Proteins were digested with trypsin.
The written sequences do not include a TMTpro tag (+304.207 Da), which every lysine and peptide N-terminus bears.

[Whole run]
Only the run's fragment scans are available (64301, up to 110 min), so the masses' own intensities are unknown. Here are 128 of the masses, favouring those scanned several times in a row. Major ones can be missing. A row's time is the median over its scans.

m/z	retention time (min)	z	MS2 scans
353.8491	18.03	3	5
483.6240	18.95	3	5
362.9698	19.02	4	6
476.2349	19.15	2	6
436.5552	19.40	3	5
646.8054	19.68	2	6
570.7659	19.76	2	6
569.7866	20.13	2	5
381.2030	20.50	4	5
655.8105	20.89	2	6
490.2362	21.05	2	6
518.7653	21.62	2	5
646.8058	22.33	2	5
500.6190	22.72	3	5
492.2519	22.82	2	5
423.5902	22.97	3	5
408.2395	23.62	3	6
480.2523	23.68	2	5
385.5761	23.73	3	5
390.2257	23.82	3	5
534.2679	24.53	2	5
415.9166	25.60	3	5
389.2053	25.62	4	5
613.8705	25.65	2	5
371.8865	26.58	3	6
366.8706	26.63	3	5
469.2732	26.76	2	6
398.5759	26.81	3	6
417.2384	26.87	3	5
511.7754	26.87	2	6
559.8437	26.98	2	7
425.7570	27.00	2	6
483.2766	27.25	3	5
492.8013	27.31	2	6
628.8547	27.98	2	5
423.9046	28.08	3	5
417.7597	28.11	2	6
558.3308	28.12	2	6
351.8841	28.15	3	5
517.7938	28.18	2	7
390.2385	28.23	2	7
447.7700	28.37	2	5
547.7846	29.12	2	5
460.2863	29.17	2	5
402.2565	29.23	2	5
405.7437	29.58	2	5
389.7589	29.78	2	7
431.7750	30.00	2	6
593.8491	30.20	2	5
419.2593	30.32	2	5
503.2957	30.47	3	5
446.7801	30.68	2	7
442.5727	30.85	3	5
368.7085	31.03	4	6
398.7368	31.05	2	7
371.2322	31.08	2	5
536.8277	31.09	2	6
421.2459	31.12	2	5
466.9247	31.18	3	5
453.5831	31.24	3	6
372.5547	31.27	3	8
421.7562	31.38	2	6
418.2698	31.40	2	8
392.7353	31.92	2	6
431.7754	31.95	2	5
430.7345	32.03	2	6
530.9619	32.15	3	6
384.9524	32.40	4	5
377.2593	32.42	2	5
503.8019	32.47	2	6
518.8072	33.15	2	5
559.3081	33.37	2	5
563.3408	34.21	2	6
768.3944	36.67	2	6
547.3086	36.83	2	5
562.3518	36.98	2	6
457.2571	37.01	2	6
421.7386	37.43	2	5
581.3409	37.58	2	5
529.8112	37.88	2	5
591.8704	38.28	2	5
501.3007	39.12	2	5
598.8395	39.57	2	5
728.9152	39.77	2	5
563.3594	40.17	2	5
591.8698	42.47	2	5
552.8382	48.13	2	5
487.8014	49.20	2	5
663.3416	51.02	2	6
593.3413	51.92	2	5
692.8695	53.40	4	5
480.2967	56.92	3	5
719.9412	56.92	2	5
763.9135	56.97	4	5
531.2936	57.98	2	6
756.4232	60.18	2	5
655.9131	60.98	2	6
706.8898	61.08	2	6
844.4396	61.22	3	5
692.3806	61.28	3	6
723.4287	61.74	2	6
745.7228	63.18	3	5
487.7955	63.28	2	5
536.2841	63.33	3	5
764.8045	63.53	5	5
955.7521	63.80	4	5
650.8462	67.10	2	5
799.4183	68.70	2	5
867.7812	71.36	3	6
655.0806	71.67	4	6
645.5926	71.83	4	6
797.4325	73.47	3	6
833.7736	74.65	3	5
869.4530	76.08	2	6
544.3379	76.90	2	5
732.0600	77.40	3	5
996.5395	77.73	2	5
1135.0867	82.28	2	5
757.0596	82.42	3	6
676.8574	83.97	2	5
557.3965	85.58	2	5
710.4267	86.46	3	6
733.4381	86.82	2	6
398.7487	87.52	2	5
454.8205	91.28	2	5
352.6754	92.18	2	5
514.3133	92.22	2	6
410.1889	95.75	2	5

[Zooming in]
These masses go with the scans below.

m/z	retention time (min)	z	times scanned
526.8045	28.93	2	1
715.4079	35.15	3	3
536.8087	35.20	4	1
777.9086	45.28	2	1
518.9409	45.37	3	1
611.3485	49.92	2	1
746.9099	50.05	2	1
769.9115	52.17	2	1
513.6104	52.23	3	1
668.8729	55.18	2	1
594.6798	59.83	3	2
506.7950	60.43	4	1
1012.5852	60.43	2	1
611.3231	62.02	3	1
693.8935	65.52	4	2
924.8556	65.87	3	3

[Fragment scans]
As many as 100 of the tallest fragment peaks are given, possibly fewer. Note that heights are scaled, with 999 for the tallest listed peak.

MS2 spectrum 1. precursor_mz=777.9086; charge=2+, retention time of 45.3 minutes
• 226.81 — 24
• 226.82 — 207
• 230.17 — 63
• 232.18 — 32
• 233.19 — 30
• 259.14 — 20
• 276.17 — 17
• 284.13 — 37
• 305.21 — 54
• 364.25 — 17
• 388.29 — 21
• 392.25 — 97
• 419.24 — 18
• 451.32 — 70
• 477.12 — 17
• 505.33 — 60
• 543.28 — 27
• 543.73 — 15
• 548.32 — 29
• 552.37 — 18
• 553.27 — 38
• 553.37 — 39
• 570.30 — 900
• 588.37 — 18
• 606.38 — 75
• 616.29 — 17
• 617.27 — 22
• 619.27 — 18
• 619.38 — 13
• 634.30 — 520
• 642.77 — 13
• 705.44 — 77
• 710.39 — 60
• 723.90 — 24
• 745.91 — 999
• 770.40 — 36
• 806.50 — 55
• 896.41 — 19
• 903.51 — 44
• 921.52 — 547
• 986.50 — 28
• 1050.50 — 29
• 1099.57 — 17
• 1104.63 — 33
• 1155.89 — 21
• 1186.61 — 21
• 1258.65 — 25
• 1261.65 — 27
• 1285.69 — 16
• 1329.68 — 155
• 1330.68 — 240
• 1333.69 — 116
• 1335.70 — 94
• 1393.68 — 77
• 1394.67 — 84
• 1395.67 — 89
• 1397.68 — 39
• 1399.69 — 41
Peak annotations: 259.14 [y_2-NH3]; 276.17 [y_2]; 305.21 [cleaved tag]; 364.25 [a_1]; 392.25 [b_1]; 505.33 [b_2]; 570.30 [y_5-CH4SO]; 588.37 [b_3-H2O]; 606.38 [b_3]; 616.29 [y_5-H2O]; 617.27 [y_5-NH3]; 634.30 [y_5]; 705.44 [b_4]; 745.91 [parent-CH4SO^2]; 806.50 [b_5]; 903.51 [b_6-H2O]; 921.52 [b_6]; 986.50 [y_9-CH4SO]; 1050.50 [y_9]; 1099.57 [y_10-CH4SO]; 1261.65 [b_9-H2O]
Rank 1: SITVTDPNM(ox)TR [near certain, 99%]

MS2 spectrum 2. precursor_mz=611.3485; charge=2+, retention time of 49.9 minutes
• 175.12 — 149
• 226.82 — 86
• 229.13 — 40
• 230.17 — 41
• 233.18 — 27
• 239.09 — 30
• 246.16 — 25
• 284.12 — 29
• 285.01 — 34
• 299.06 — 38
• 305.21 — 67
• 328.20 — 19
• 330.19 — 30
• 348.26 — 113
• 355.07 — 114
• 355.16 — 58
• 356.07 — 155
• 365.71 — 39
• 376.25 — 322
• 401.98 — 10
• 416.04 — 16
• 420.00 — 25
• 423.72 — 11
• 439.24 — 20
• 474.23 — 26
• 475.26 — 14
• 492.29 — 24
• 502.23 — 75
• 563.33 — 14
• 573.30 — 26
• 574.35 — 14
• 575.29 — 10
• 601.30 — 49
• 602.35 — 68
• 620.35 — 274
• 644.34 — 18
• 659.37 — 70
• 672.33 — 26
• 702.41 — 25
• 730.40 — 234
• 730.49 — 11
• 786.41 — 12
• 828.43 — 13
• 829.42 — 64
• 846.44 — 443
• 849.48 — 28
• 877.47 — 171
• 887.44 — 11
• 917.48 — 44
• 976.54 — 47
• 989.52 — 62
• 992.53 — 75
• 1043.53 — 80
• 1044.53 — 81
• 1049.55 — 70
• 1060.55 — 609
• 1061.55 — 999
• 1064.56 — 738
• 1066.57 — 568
Peak annotations: 175.12 [y_1]; 229.13 [y_2-NH3]; 246.16 [y_2]; 284.12 [internal PEG]; 305.21 [cleaved tag]; 328.20 [y_3-NH3]; 348.26 [a_1]; 355.16 [internal PEGA]; 376.25 [b_1]; 423.72 [y_8^2]; 475.26 [y_4-NH3]; 492.29 [y_4]; 502.23 [internal PEGAF]; 563.33 [y_5]; 574.35 [a_3]; 601.30 [internal PEGAFV]; 602.35 [b_3]; 620.35 [y_6]; 659.37 [b_4]; 702.41 [a_5]; 730.40 [b_5]; 828.43 [y_8-H2O]; 829.42 [y_8-NH3]; 846.44 [y_8]; 849.48 [a_6]; 877.47 [b_6]; 976.54 [b_7]
Rank 1: APEGAFVAR [near certain, 99%]

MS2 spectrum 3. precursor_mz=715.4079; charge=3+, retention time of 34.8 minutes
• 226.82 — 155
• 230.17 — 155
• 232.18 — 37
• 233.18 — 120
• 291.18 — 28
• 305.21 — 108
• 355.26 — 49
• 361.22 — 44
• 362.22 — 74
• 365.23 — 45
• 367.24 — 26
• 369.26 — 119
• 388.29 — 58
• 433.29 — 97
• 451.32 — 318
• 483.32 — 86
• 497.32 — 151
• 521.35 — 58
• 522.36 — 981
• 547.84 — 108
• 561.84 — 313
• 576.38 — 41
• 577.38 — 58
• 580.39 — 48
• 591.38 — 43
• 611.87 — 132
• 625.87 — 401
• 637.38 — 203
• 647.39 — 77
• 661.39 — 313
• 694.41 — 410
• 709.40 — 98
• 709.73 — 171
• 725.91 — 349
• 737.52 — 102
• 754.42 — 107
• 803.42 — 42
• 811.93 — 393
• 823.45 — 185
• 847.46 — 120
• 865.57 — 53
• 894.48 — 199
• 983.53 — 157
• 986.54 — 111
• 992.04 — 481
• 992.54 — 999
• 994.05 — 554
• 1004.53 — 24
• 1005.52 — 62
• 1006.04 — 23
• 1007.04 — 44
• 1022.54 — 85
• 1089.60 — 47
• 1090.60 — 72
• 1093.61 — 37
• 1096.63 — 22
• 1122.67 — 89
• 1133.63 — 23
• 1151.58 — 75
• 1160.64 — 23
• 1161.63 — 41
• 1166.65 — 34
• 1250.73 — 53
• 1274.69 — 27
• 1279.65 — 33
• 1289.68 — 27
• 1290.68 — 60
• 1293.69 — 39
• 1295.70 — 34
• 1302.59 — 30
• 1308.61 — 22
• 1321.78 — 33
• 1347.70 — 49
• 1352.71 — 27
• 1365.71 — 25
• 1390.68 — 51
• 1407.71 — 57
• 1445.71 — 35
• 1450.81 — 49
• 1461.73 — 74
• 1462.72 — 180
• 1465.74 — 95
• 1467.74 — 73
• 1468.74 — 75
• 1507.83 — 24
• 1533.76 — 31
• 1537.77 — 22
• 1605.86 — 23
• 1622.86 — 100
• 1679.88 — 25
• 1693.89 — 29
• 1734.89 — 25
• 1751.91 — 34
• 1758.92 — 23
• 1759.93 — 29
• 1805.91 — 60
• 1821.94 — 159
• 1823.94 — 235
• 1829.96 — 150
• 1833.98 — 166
Peak annotations: 305.21 [cleaved tag]; 369.26 [b_1^2]; 433.29 [b_2^2]; 451.32 [y_1]; 497.32 [b_3^2]; 522.36 [y_2]; 561.84 [b_4^2]; 625.87 [b_5^2]; 637.38 [y_3]; 661.39 [b_6^2]; 694.41 [y_4]; 709.40 [parent-H2O^3]; 709.73 [parent-NH3^3]; 725.91 [b_7^2]; 737.52 [b_1]; 754.42 [b_8^2]; 803.42 [b_9-NH3^2]; 811.93 [b_9^2]; 823.45 [y_5]; 847.46 [b_10^2]; 865.57 [b_2]; 894.48 [y_6]; 1004.53 [y_7-H2O]; 1005.52 [y_7-NH3]; 1022.54 [y_7]; 1122.67 [b_4]; 1151.58 [y_8]; 1250.73 [b_5]; 1279.65 [y_9]; 1321.78 [b_6]; 1390.68 [y_10-NH3]; 1407.71 [y_10]; 1450.81 [b_7]; 1507.83 [b_8]; 1622.86 [b_9]; 1693.89 [b_10]
Rank 1: KQQEQAEGN(deam)AK [near certain, 99%]

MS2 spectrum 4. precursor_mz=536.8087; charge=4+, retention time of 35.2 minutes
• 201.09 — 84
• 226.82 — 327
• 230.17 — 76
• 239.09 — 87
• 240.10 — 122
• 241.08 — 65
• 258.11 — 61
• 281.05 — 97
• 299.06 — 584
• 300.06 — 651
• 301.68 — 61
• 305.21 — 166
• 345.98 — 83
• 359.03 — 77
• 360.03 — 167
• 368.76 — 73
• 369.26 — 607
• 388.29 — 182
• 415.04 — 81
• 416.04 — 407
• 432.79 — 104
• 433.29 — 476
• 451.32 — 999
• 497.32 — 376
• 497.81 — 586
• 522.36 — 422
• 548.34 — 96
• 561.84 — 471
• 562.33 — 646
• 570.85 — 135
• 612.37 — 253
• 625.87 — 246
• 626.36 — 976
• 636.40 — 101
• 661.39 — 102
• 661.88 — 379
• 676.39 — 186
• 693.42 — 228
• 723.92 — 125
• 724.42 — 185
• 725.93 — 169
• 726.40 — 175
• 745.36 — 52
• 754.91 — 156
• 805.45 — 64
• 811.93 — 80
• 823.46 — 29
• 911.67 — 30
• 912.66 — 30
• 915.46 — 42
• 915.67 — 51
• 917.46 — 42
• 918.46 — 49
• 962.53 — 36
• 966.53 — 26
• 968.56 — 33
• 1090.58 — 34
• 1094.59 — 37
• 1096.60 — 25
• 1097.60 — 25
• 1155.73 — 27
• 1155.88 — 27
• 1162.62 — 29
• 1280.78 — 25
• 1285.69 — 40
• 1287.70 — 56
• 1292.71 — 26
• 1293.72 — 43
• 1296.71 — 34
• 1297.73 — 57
Peak annotations: 201.09 [internal AE]; 258.11 [internal QQ(deam)]; 305.21 [cleaved tag]; 369.26 [b_1^2]; 433.29 [b_2^2]; 451.32 [y_1]; 497.81 [b_3^2]; 522.36 [y_2]; 562.33 [b_4^2]; 626.36 [b_5^2]; 636.40 [y_3]; 661.88 [b_6^2]; 676.39 [y_4-NH3]; 693.42 [y_4]; 726.40 [b_7^2]; 754.91 [b_8^2]; 811.93 [b_9^2]
Rank 1: KQQ(deam)EQAEGNAK [toss-up, 50%] / KQQEQ(deam)AEGNAK [toss-up, 45%]
These differ only in where the modification sits.

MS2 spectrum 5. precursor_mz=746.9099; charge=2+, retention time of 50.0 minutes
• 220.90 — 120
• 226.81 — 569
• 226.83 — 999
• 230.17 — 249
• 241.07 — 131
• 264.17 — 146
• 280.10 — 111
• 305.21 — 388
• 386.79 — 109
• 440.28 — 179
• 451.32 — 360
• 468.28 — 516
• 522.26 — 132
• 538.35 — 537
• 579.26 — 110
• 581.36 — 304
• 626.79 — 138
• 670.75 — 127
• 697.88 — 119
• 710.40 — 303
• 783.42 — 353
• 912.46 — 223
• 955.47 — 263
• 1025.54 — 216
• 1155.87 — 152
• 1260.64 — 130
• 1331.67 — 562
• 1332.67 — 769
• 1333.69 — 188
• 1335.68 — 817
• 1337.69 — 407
Peak annotations: 305.21 [cleaved tag]; 440.28 [a_1]; 451.32 [y_1]; 468.28 [b_1]; 538.35 [y_2]; 581.36 [b_2]; 710.40 [y_4]; 783.42 [b_4]; 912.46 [y_6]; 955.47 [b_6]; 1025.54 [y_7]
Rank 1: YLSDGDSK [near certain, 99%]

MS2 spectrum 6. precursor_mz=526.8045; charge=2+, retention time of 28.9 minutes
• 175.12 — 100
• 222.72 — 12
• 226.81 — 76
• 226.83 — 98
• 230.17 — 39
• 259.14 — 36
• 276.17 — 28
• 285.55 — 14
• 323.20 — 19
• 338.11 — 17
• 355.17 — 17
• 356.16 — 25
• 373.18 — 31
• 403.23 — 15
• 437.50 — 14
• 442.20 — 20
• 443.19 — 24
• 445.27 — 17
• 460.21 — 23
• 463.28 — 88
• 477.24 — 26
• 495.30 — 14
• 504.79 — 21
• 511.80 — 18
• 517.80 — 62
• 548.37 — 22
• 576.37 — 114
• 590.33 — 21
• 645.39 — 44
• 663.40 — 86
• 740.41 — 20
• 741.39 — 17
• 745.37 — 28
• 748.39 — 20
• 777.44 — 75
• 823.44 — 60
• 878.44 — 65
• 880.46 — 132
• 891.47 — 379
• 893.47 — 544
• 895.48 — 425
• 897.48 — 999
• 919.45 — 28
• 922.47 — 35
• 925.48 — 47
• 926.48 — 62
Peak annotations: 175.12 [y_1]; 259.14 [y_2-NH3]; 276.17 [y_2]; 373.18 [y_3-NH3]; 445.27 [b_2-H2O]; 460.21 [y_4-NH3]; 463.28 [b_2]; 477.24 [y_4]; 517.80 [parent-H2O^2]; 548.37 [a_3]; 576.37 [b_3]; 590.33 [y_5]; 645.39 [b_4-H2O]; 663.40 [b_4]; 777.44 [b_5]
Rank 1: GTLSNTR [very likely, 95%]

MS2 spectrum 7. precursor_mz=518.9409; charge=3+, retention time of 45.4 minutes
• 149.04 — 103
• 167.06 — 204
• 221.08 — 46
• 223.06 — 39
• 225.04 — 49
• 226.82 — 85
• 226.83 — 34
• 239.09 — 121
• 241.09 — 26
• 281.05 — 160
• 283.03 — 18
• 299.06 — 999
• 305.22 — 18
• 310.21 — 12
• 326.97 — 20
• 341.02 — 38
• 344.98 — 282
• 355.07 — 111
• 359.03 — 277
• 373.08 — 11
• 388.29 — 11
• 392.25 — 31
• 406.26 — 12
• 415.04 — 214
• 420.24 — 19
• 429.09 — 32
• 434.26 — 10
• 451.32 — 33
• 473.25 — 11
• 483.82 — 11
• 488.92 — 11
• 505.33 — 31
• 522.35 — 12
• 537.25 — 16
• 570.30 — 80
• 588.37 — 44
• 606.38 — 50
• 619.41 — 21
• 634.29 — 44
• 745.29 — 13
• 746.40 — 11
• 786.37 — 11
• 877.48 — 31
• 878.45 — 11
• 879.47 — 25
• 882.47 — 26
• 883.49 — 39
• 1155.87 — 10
Same neutral mass as scan 1, at another charge and at about the same time. Shared peaks include that scan's b_1, b_2, b_3 and y_5.
Peak annotations: 305.22 [cleaved tag]; 392.25 [b_1]; 473.25 [y_4-CH4SO]; 505.33 [b_2]; 537.25 [y_4]; 570.30 [y_5-CH4SO]; 588.37 [b_3-H2O]; 606.38 [b_3]; 634.29 [y_5]; 786.37 [y_7-CH4SO]
Rank 1: SITVTDPNM(ox)TR [very likely, 90%]

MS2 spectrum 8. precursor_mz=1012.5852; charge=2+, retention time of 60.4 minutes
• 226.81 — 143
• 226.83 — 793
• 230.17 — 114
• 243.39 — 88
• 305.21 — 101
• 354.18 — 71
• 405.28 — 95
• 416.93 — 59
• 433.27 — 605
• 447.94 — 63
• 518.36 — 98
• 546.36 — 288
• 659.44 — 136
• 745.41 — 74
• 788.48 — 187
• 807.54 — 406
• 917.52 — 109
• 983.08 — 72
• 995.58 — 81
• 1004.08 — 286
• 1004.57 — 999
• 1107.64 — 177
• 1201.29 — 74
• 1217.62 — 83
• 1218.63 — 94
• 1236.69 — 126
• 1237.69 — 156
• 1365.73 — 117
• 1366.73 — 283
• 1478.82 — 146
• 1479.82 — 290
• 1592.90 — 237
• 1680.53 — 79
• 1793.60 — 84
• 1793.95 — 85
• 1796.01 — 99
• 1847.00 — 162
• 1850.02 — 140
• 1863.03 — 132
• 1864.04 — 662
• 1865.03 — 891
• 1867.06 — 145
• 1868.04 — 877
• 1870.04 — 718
Peak annotations: 305.21 [cleaved tag]; 405.28 [a_1]; 433.27 [b_1]; 518.36 [a_2]; 546.36 [b_2]; 659.44 [b_3]; 788.48 [b_4]; 807.54 [y_4]; 917.52 [b_5]; 1004.08 [parent-NH3^2]; 1107.64 [y_7]; 1217.62 [b_8]; 1218.63 [b_8 iso1]; 1236.69 [y_8]; 1237.69 [y_8 iso1]; 1365.73 [y_9]; 1478.82 [y_10]; 1850.02 [b_11]
Rank 1: QILEEANDVTKR [near certain, 99%]

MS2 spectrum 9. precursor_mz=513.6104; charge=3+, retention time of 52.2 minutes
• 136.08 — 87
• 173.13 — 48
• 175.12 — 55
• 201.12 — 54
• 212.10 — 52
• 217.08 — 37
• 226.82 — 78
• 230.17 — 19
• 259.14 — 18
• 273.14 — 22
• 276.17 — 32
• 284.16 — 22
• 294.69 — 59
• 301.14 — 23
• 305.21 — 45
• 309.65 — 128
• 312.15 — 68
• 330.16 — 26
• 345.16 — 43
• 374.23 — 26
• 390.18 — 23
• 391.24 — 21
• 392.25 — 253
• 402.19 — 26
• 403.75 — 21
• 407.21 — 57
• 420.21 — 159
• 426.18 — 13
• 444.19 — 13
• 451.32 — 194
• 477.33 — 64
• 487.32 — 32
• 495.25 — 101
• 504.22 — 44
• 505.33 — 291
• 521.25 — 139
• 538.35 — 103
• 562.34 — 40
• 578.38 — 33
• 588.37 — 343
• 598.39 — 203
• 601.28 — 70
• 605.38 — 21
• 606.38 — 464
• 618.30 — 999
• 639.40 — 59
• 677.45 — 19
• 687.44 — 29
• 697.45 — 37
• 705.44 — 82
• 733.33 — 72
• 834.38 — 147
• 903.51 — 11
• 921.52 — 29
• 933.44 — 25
Compared with scan 7, this peptide measures about 15.99 Da lighter. The peaks in common include that scan's b_1, b_2 and b_3. Shifted by that mass: that scan's y_4 to 521.25, y_5 to 618.30.
Peak annotations: 173.13 [internal TV-CO]; 175.12 [y_1]; 201.12 [internal TV]; 212.10 [internal PN]; 217.08 [internal TD]; 259.14 [y_2-NH3]; 276.17 [y_2]; 301.14 [y_5-NH3^2]; 305.21 [cleaved tag]; 309.65 [y_5^2]; 390.18 [y_3-NH3]; 392.25 [b_1]; 407.21 [y_3]; 444.19 [internal PNMT]; 477.33 [a_2]; 487.32 [b_2-H2O]; 504.22 [y_4-NH3]; 505.33 [b_2]; 521.25 [y_4]; 578.38 [a_3]; 588.37 [b_3-H2O]; 601.28 [y_5-NH3]; 606.38 [b_3]; 618.30 [y_5]; 677.45 [a_4]; 687.44 [b_4-H2O]; 705.44 [b_4]; 733.33 [y_6]; 834.38 [y_7]; 903.51 [b_6-H2O]; 921.52 [b_6]; 933.44 [y_8]
Rank 1: SITVTDPNMTR [near certain, 99%]

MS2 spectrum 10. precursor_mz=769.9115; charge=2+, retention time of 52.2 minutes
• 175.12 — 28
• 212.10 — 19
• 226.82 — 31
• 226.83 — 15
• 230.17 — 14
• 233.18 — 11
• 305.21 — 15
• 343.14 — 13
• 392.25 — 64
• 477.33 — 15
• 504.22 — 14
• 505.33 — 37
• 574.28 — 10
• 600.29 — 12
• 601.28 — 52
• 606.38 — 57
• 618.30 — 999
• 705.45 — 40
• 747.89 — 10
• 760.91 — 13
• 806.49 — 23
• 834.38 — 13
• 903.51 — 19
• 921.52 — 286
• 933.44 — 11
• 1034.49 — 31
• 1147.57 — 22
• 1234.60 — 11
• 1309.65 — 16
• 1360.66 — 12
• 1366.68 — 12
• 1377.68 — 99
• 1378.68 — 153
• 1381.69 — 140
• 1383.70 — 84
The same neutral mass as scan 9, at another charge and at about the same time. Recurring here: scan 9's b_2, b_3, b_4, b_6, y_1, y_5, y_7 and y_8.
Peak annotations: 175.12 [y_1]; 212.10 [internal PN]; 305.21 [cleaved tag]; 343.14 [internal PNM]; 392.25 [b_1]; 477.33 [a_2]; 504.22 [y_4-NH3]; 505.33 [b_2]; 600.29 [y_5-H2O]; 601.28 [y_5-NH3]; 606.38 [b_3]; 618.30 [y_5]; 705.45 [b_4]; 760.91 [parent-H2O^2]; 806.49 [b_5]; 834.38 [y_7]; 903.51 [b_6-H2O]; 921.52 [b_6]; 933.44 [y_8]; 1034.49 [y_9]; 1147.57 [y_10]
Rank 1: SITVTDPNMTR [near certain, 99%]

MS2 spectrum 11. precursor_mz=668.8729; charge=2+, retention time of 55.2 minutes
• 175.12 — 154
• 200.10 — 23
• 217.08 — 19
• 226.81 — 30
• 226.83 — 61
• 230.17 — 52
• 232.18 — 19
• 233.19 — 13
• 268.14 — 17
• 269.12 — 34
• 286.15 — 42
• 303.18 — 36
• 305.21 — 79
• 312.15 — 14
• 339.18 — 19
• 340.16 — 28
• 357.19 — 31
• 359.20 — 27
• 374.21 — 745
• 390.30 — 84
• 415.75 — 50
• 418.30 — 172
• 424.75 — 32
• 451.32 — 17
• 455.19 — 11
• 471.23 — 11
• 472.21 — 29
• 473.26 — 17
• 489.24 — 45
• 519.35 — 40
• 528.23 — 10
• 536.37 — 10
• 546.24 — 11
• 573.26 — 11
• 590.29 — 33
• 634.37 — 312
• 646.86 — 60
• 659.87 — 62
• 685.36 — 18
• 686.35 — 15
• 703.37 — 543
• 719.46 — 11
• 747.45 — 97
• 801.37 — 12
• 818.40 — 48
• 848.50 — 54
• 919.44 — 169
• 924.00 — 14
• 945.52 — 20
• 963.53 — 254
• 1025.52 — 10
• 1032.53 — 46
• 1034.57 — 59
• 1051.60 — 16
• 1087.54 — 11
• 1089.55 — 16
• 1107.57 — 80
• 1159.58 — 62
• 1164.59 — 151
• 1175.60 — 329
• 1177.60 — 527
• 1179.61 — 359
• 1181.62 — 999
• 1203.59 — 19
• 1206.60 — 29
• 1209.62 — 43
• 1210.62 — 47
Peak annotations: 175.12 [y_1]; 200.10 [internal AQ]; 217.08 [internal TD]; 286.15 [y_2-NH3]; 303.18 [y_2]; 305.21 [cleaved tag]; 357.19 [y_3-NH3]; 374.21 [y_3]; 390.30 [a_1]; 418.30 [b_1]; 471.23 [y_4-H2O]; 472.21 [y_4-NH3]; 489.24 [y_4]; 519.35 [b_2]; 573.26 [y_5-NH3]; 590.29 [y_5]; 634.37 [b_3]; 659.87 [parent-H2O^2]; 685.36 [y_6-H2O]; 686.35 [y_6-NH3]; 703.37 [y_6]; 719.46 [a_4]; 747.45 [b_4]; 801.37 [y_7-NH3]; 818.40 [y_7]; 848.50 [b_5]; 919.44 [y_8]; 945.52 [b_6-H2O]; 963.53 [b_6]; 1034.57 [b_7]
Rank 1: ITDLTDAQR [near certain, 99%]

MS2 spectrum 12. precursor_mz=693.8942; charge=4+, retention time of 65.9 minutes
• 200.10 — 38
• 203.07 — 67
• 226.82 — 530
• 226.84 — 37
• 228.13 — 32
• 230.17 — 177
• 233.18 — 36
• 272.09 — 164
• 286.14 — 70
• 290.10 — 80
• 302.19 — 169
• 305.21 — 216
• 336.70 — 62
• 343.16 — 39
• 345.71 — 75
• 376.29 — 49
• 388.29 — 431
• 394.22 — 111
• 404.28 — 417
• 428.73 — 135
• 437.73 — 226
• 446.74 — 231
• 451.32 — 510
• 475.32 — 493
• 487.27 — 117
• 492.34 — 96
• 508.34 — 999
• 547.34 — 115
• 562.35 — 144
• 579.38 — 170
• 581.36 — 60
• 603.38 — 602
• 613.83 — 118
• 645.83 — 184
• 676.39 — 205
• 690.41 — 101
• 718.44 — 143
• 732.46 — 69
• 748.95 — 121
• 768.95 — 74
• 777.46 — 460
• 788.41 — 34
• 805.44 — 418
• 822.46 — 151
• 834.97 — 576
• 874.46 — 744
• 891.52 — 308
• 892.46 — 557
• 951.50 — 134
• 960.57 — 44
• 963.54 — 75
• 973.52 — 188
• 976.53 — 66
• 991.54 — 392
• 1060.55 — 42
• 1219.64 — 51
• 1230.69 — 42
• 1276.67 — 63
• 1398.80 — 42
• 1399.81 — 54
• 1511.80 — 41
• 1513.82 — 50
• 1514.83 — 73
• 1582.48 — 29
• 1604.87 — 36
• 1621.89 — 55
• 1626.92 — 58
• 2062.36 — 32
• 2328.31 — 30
Peak annotations: 200.10 [internal AQ]; 203.07 [internal SD]; 272.09 [internal SDS-H2O]; 286.14 [internal IN(deam)G]; 290.10 [internal SDS]; 305.21 [cleaved tag]; 376.29 [a_1]; 404.28 [b_1]; 451.32 [y_1]; 475.32 [b_2]; 562.35 [y_2-NH3]; 579.38 [y_2]; 603.38 [b_3]; 676.39 [y_3-NH3]; 690.41 [b_4]; 718.44 [internal N(deam)GLK]; 732.46 [internal GLKE]; 748.95 [y_7^2]; 768.95 [y_8-NH3^2]; 777.46 [y_8^2]; 788.41 [b_5-NH3]; 805.44 [b_5]; 822.46 [y_4]; 834.97 [y_9^2]; 874.46 [b_6-H2O]; 891.52 [y_10^2]; 892.46 [b_6]; 951.50 [y_5]; 963.54 [a_7]; 973.52 [b_7-H2O]; 991.54 [b_7]; 1219.64 [b_9]; 1276.67 [b_10]
Rank 1: VAQSDSVIN(deam)GLKEENQK [near certain, 99%]

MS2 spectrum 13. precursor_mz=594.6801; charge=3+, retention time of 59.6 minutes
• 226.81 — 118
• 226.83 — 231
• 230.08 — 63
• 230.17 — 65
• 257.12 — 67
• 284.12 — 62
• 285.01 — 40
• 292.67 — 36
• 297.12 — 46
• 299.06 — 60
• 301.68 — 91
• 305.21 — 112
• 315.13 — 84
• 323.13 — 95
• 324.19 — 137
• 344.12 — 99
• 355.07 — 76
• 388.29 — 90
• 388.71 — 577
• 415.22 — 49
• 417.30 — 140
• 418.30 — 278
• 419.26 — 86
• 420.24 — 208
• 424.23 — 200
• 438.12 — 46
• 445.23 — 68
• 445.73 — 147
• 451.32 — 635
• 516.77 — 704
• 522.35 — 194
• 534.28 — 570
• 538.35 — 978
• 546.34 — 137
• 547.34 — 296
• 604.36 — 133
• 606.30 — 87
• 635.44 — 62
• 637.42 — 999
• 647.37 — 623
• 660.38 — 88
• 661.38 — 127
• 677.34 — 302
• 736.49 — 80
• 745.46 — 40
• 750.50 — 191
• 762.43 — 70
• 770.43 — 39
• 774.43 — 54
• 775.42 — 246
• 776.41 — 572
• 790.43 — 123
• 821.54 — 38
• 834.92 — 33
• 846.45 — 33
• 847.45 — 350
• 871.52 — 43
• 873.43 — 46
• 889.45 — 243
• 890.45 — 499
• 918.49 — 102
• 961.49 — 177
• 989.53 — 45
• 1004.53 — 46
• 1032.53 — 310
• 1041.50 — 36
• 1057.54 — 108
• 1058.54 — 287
Peak annotations: 257.12 [internal ANA]; 297.12 [internal EAN-H2O]; 305.21 [cleaved tag]; 315.13 [internal EAN]; 419.26 [b_1]; 451.32 [y_1]; 534.28 [b_2]; 538.35 [y_2]; 637.42 [y_3]; 647.37 [b_3]; 750.50 [y_4]; 776.41 [b_4]; 821.54 [y_5]; 847.45 [b_5]; 961.49 [b_6]; 1004.53 [a_7]; 1032.53 [b_7]
Rank 1: NN(deam)IEANAIVSK [toss-up, 55%] / N(deam)NIEANAIVSK [toss-up, 40%]
These differ only in where the modification sits.

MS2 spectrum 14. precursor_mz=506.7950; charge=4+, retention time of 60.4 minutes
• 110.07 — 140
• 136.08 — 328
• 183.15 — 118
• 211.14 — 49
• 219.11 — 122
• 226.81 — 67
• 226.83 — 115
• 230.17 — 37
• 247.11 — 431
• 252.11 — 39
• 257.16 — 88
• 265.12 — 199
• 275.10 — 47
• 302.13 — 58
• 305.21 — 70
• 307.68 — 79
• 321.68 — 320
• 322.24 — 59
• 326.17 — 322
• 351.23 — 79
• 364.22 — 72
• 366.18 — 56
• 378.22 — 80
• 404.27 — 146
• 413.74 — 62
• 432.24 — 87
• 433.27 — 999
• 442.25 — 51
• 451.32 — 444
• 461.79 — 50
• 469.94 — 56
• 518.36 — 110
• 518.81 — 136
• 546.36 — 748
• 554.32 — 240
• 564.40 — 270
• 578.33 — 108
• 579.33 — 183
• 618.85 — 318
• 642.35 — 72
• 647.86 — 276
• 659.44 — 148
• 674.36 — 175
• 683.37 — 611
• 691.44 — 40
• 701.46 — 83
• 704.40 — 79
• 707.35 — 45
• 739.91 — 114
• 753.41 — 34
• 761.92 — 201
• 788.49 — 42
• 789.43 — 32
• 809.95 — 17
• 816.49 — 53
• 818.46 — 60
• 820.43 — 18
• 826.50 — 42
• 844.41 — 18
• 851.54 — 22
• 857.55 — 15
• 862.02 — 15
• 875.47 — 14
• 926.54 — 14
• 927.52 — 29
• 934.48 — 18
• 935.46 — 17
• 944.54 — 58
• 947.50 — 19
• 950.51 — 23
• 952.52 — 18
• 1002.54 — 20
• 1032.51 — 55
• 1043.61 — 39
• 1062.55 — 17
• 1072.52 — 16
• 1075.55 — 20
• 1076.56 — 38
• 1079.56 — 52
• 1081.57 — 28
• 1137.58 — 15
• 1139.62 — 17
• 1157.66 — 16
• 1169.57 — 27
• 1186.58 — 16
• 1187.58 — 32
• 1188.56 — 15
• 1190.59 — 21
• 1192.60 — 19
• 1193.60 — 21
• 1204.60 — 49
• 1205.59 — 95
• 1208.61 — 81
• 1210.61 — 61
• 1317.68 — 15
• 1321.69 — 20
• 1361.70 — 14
Same neutral mass as scan 8, at another charge and at about the same time. The peaks in common include scan 8's b_1, b_2, b_3 and b_4.
Peak annotations: 305.21 [cleaved tag]; 404.27 [y_4^2]; 433.27 [b_1]; 461.79 [y_5^2]; 518.36 [a_2]; 518.81 [y_6^2]; 546.36 [b_2]; 554.32 [y_7^2]; 618.85 [y_8^2]; 659.44 [b_3]; 674.36 [y_9-H2O^2]; 683.37 [y_9^2]; 691.44 [y_3-NH3]; 739.91 [y_10^2]; 788.49 [b_4]
Rank 1: QILEEANDVTKR [near certain, 99%]

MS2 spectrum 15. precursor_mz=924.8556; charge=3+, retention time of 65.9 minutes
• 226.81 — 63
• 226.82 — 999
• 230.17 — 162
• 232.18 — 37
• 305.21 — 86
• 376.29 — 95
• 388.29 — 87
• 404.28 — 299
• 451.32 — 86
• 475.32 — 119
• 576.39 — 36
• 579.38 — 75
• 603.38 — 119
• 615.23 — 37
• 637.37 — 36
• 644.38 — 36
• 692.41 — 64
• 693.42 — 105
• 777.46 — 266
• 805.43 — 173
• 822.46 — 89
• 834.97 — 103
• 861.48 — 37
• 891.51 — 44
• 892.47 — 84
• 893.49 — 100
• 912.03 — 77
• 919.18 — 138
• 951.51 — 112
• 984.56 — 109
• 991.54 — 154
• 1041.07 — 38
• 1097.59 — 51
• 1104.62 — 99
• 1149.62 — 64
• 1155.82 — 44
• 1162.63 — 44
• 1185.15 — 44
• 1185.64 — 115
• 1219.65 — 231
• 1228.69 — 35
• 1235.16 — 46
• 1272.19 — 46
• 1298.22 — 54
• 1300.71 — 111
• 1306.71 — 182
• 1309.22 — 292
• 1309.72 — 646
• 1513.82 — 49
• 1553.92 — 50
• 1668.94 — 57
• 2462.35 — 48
The same neutral mass as scan 12, in a different charge state and at about the same time. The peaks in common include scan 12's b_9, y_1, y_2, y_4, y_5, y_8^2, y_9^2 and y_10^2.
Peak annotations: 305.21 [cleaved tag]; 376.29 [a_1]; 404.28 [b_1]; 451.32 [y_1]; 475.32 [b_2]; 579.38 [y_2]; 603.38 [b_3]; 692.41 [y_6^2]; 693.42 [y_3]; 777.46 [y_8^2]; 805.43 [b_5]; 822.46 [y_4]; 834.97 [y_9^2]; 891.51 [y_10^2]; 892.47 [b_6]; 919.18 [parent-NH3^3]; 951.51 [y_5]; 984.56 [y_12^2]; 991.54 [b_7]; 1097.59 [b_15^2]; 1104.62 [b_8]; 1149.62 [y_15^2]; 1185.15 [y_16^2]; 1185.64 [y_16^2 iso1]; 1219.65 [b_9]; 1553.92 [y_8]; 1668.94 [y_9]
Rank 1: VAQSDSVIN(deam)GLKEENQK [near certain, 99%]

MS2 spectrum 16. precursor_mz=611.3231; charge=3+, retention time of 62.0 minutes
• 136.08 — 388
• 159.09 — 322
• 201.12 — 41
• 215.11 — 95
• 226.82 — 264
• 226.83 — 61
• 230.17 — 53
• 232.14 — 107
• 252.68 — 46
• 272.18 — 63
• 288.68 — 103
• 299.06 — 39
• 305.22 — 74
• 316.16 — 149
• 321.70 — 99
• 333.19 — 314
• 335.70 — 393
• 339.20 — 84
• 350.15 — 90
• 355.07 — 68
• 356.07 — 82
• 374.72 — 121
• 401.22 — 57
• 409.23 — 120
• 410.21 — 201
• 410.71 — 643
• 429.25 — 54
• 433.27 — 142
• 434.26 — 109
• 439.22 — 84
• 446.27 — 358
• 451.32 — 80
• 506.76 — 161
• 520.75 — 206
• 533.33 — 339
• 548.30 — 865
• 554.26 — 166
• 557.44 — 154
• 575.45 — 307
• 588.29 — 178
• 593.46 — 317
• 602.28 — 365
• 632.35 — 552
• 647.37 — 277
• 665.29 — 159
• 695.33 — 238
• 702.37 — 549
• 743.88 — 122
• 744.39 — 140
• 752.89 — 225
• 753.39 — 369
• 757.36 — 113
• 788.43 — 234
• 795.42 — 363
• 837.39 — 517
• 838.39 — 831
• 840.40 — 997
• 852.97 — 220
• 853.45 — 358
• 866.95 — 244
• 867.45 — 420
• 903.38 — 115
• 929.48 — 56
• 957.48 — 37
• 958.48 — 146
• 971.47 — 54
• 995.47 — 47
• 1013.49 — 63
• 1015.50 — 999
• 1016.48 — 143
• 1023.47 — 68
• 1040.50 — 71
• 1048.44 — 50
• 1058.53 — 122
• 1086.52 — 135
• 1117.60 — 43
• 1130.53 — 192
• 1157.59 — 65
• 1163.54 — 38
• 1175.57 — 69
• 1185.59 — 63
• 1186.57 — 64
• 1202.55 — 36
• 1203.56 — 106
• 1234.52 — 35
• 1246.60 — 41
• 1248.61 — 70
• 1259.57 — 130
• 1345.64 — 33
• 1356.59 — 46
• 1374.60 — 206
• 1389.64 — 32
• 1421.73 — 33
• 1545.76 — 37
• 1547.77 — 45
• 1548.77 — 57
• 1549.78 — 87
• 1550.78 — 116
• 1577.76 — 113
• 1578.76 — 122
Peak annotations: none made
Rank 1: unknown
A peptide near this m/z would explain some peaks: RDEDGYYWITGR [z=3] - 232.14 [y_2]; 333.19 [y_3]; 446.27 [y_4]; 632.35 [y_5]; 795.42 [y_6]; 958.48 [y_7]; 1015.50 [y_8]; 1040.50 [b_6]; 1130.53 [y_9]; 1203.56 [b_7]; 1259.57 [y_10]; 1374.60 [y_11]; 1389.64 [b_8]

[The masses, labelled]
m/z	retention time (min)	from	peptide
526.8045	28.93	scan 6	GTLSNTR
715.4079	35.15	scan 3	KQQEQAEGN(deam)AK
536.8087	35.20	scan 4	KQQ(deam)EQAEGNAK (site uncertain)
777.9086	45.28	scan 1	SITVTDPNM(ox)TR
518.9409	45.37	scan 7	SITVTDPNM(ox)TR
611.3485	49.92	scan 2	APEGAFVAR
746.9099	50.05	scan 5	YLSDGDSK
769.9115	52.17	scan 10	SITVTDPNMTR
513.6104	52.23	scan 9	SITVTDPNMTR
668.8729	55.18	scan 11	ITDLTDAQR
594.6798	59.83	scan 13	NN(deam)IEANAIVSK (site uncertain)
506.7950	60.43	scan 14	QILEEANDVTKR
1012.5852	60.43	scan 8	QILEEANDVTKR
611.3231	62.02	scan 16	not assigned
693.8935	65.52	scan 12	VAQSDSVIN(deam)GLKEENQK
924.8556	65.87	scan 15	VAQSDSVIN(deam)GLKEENQK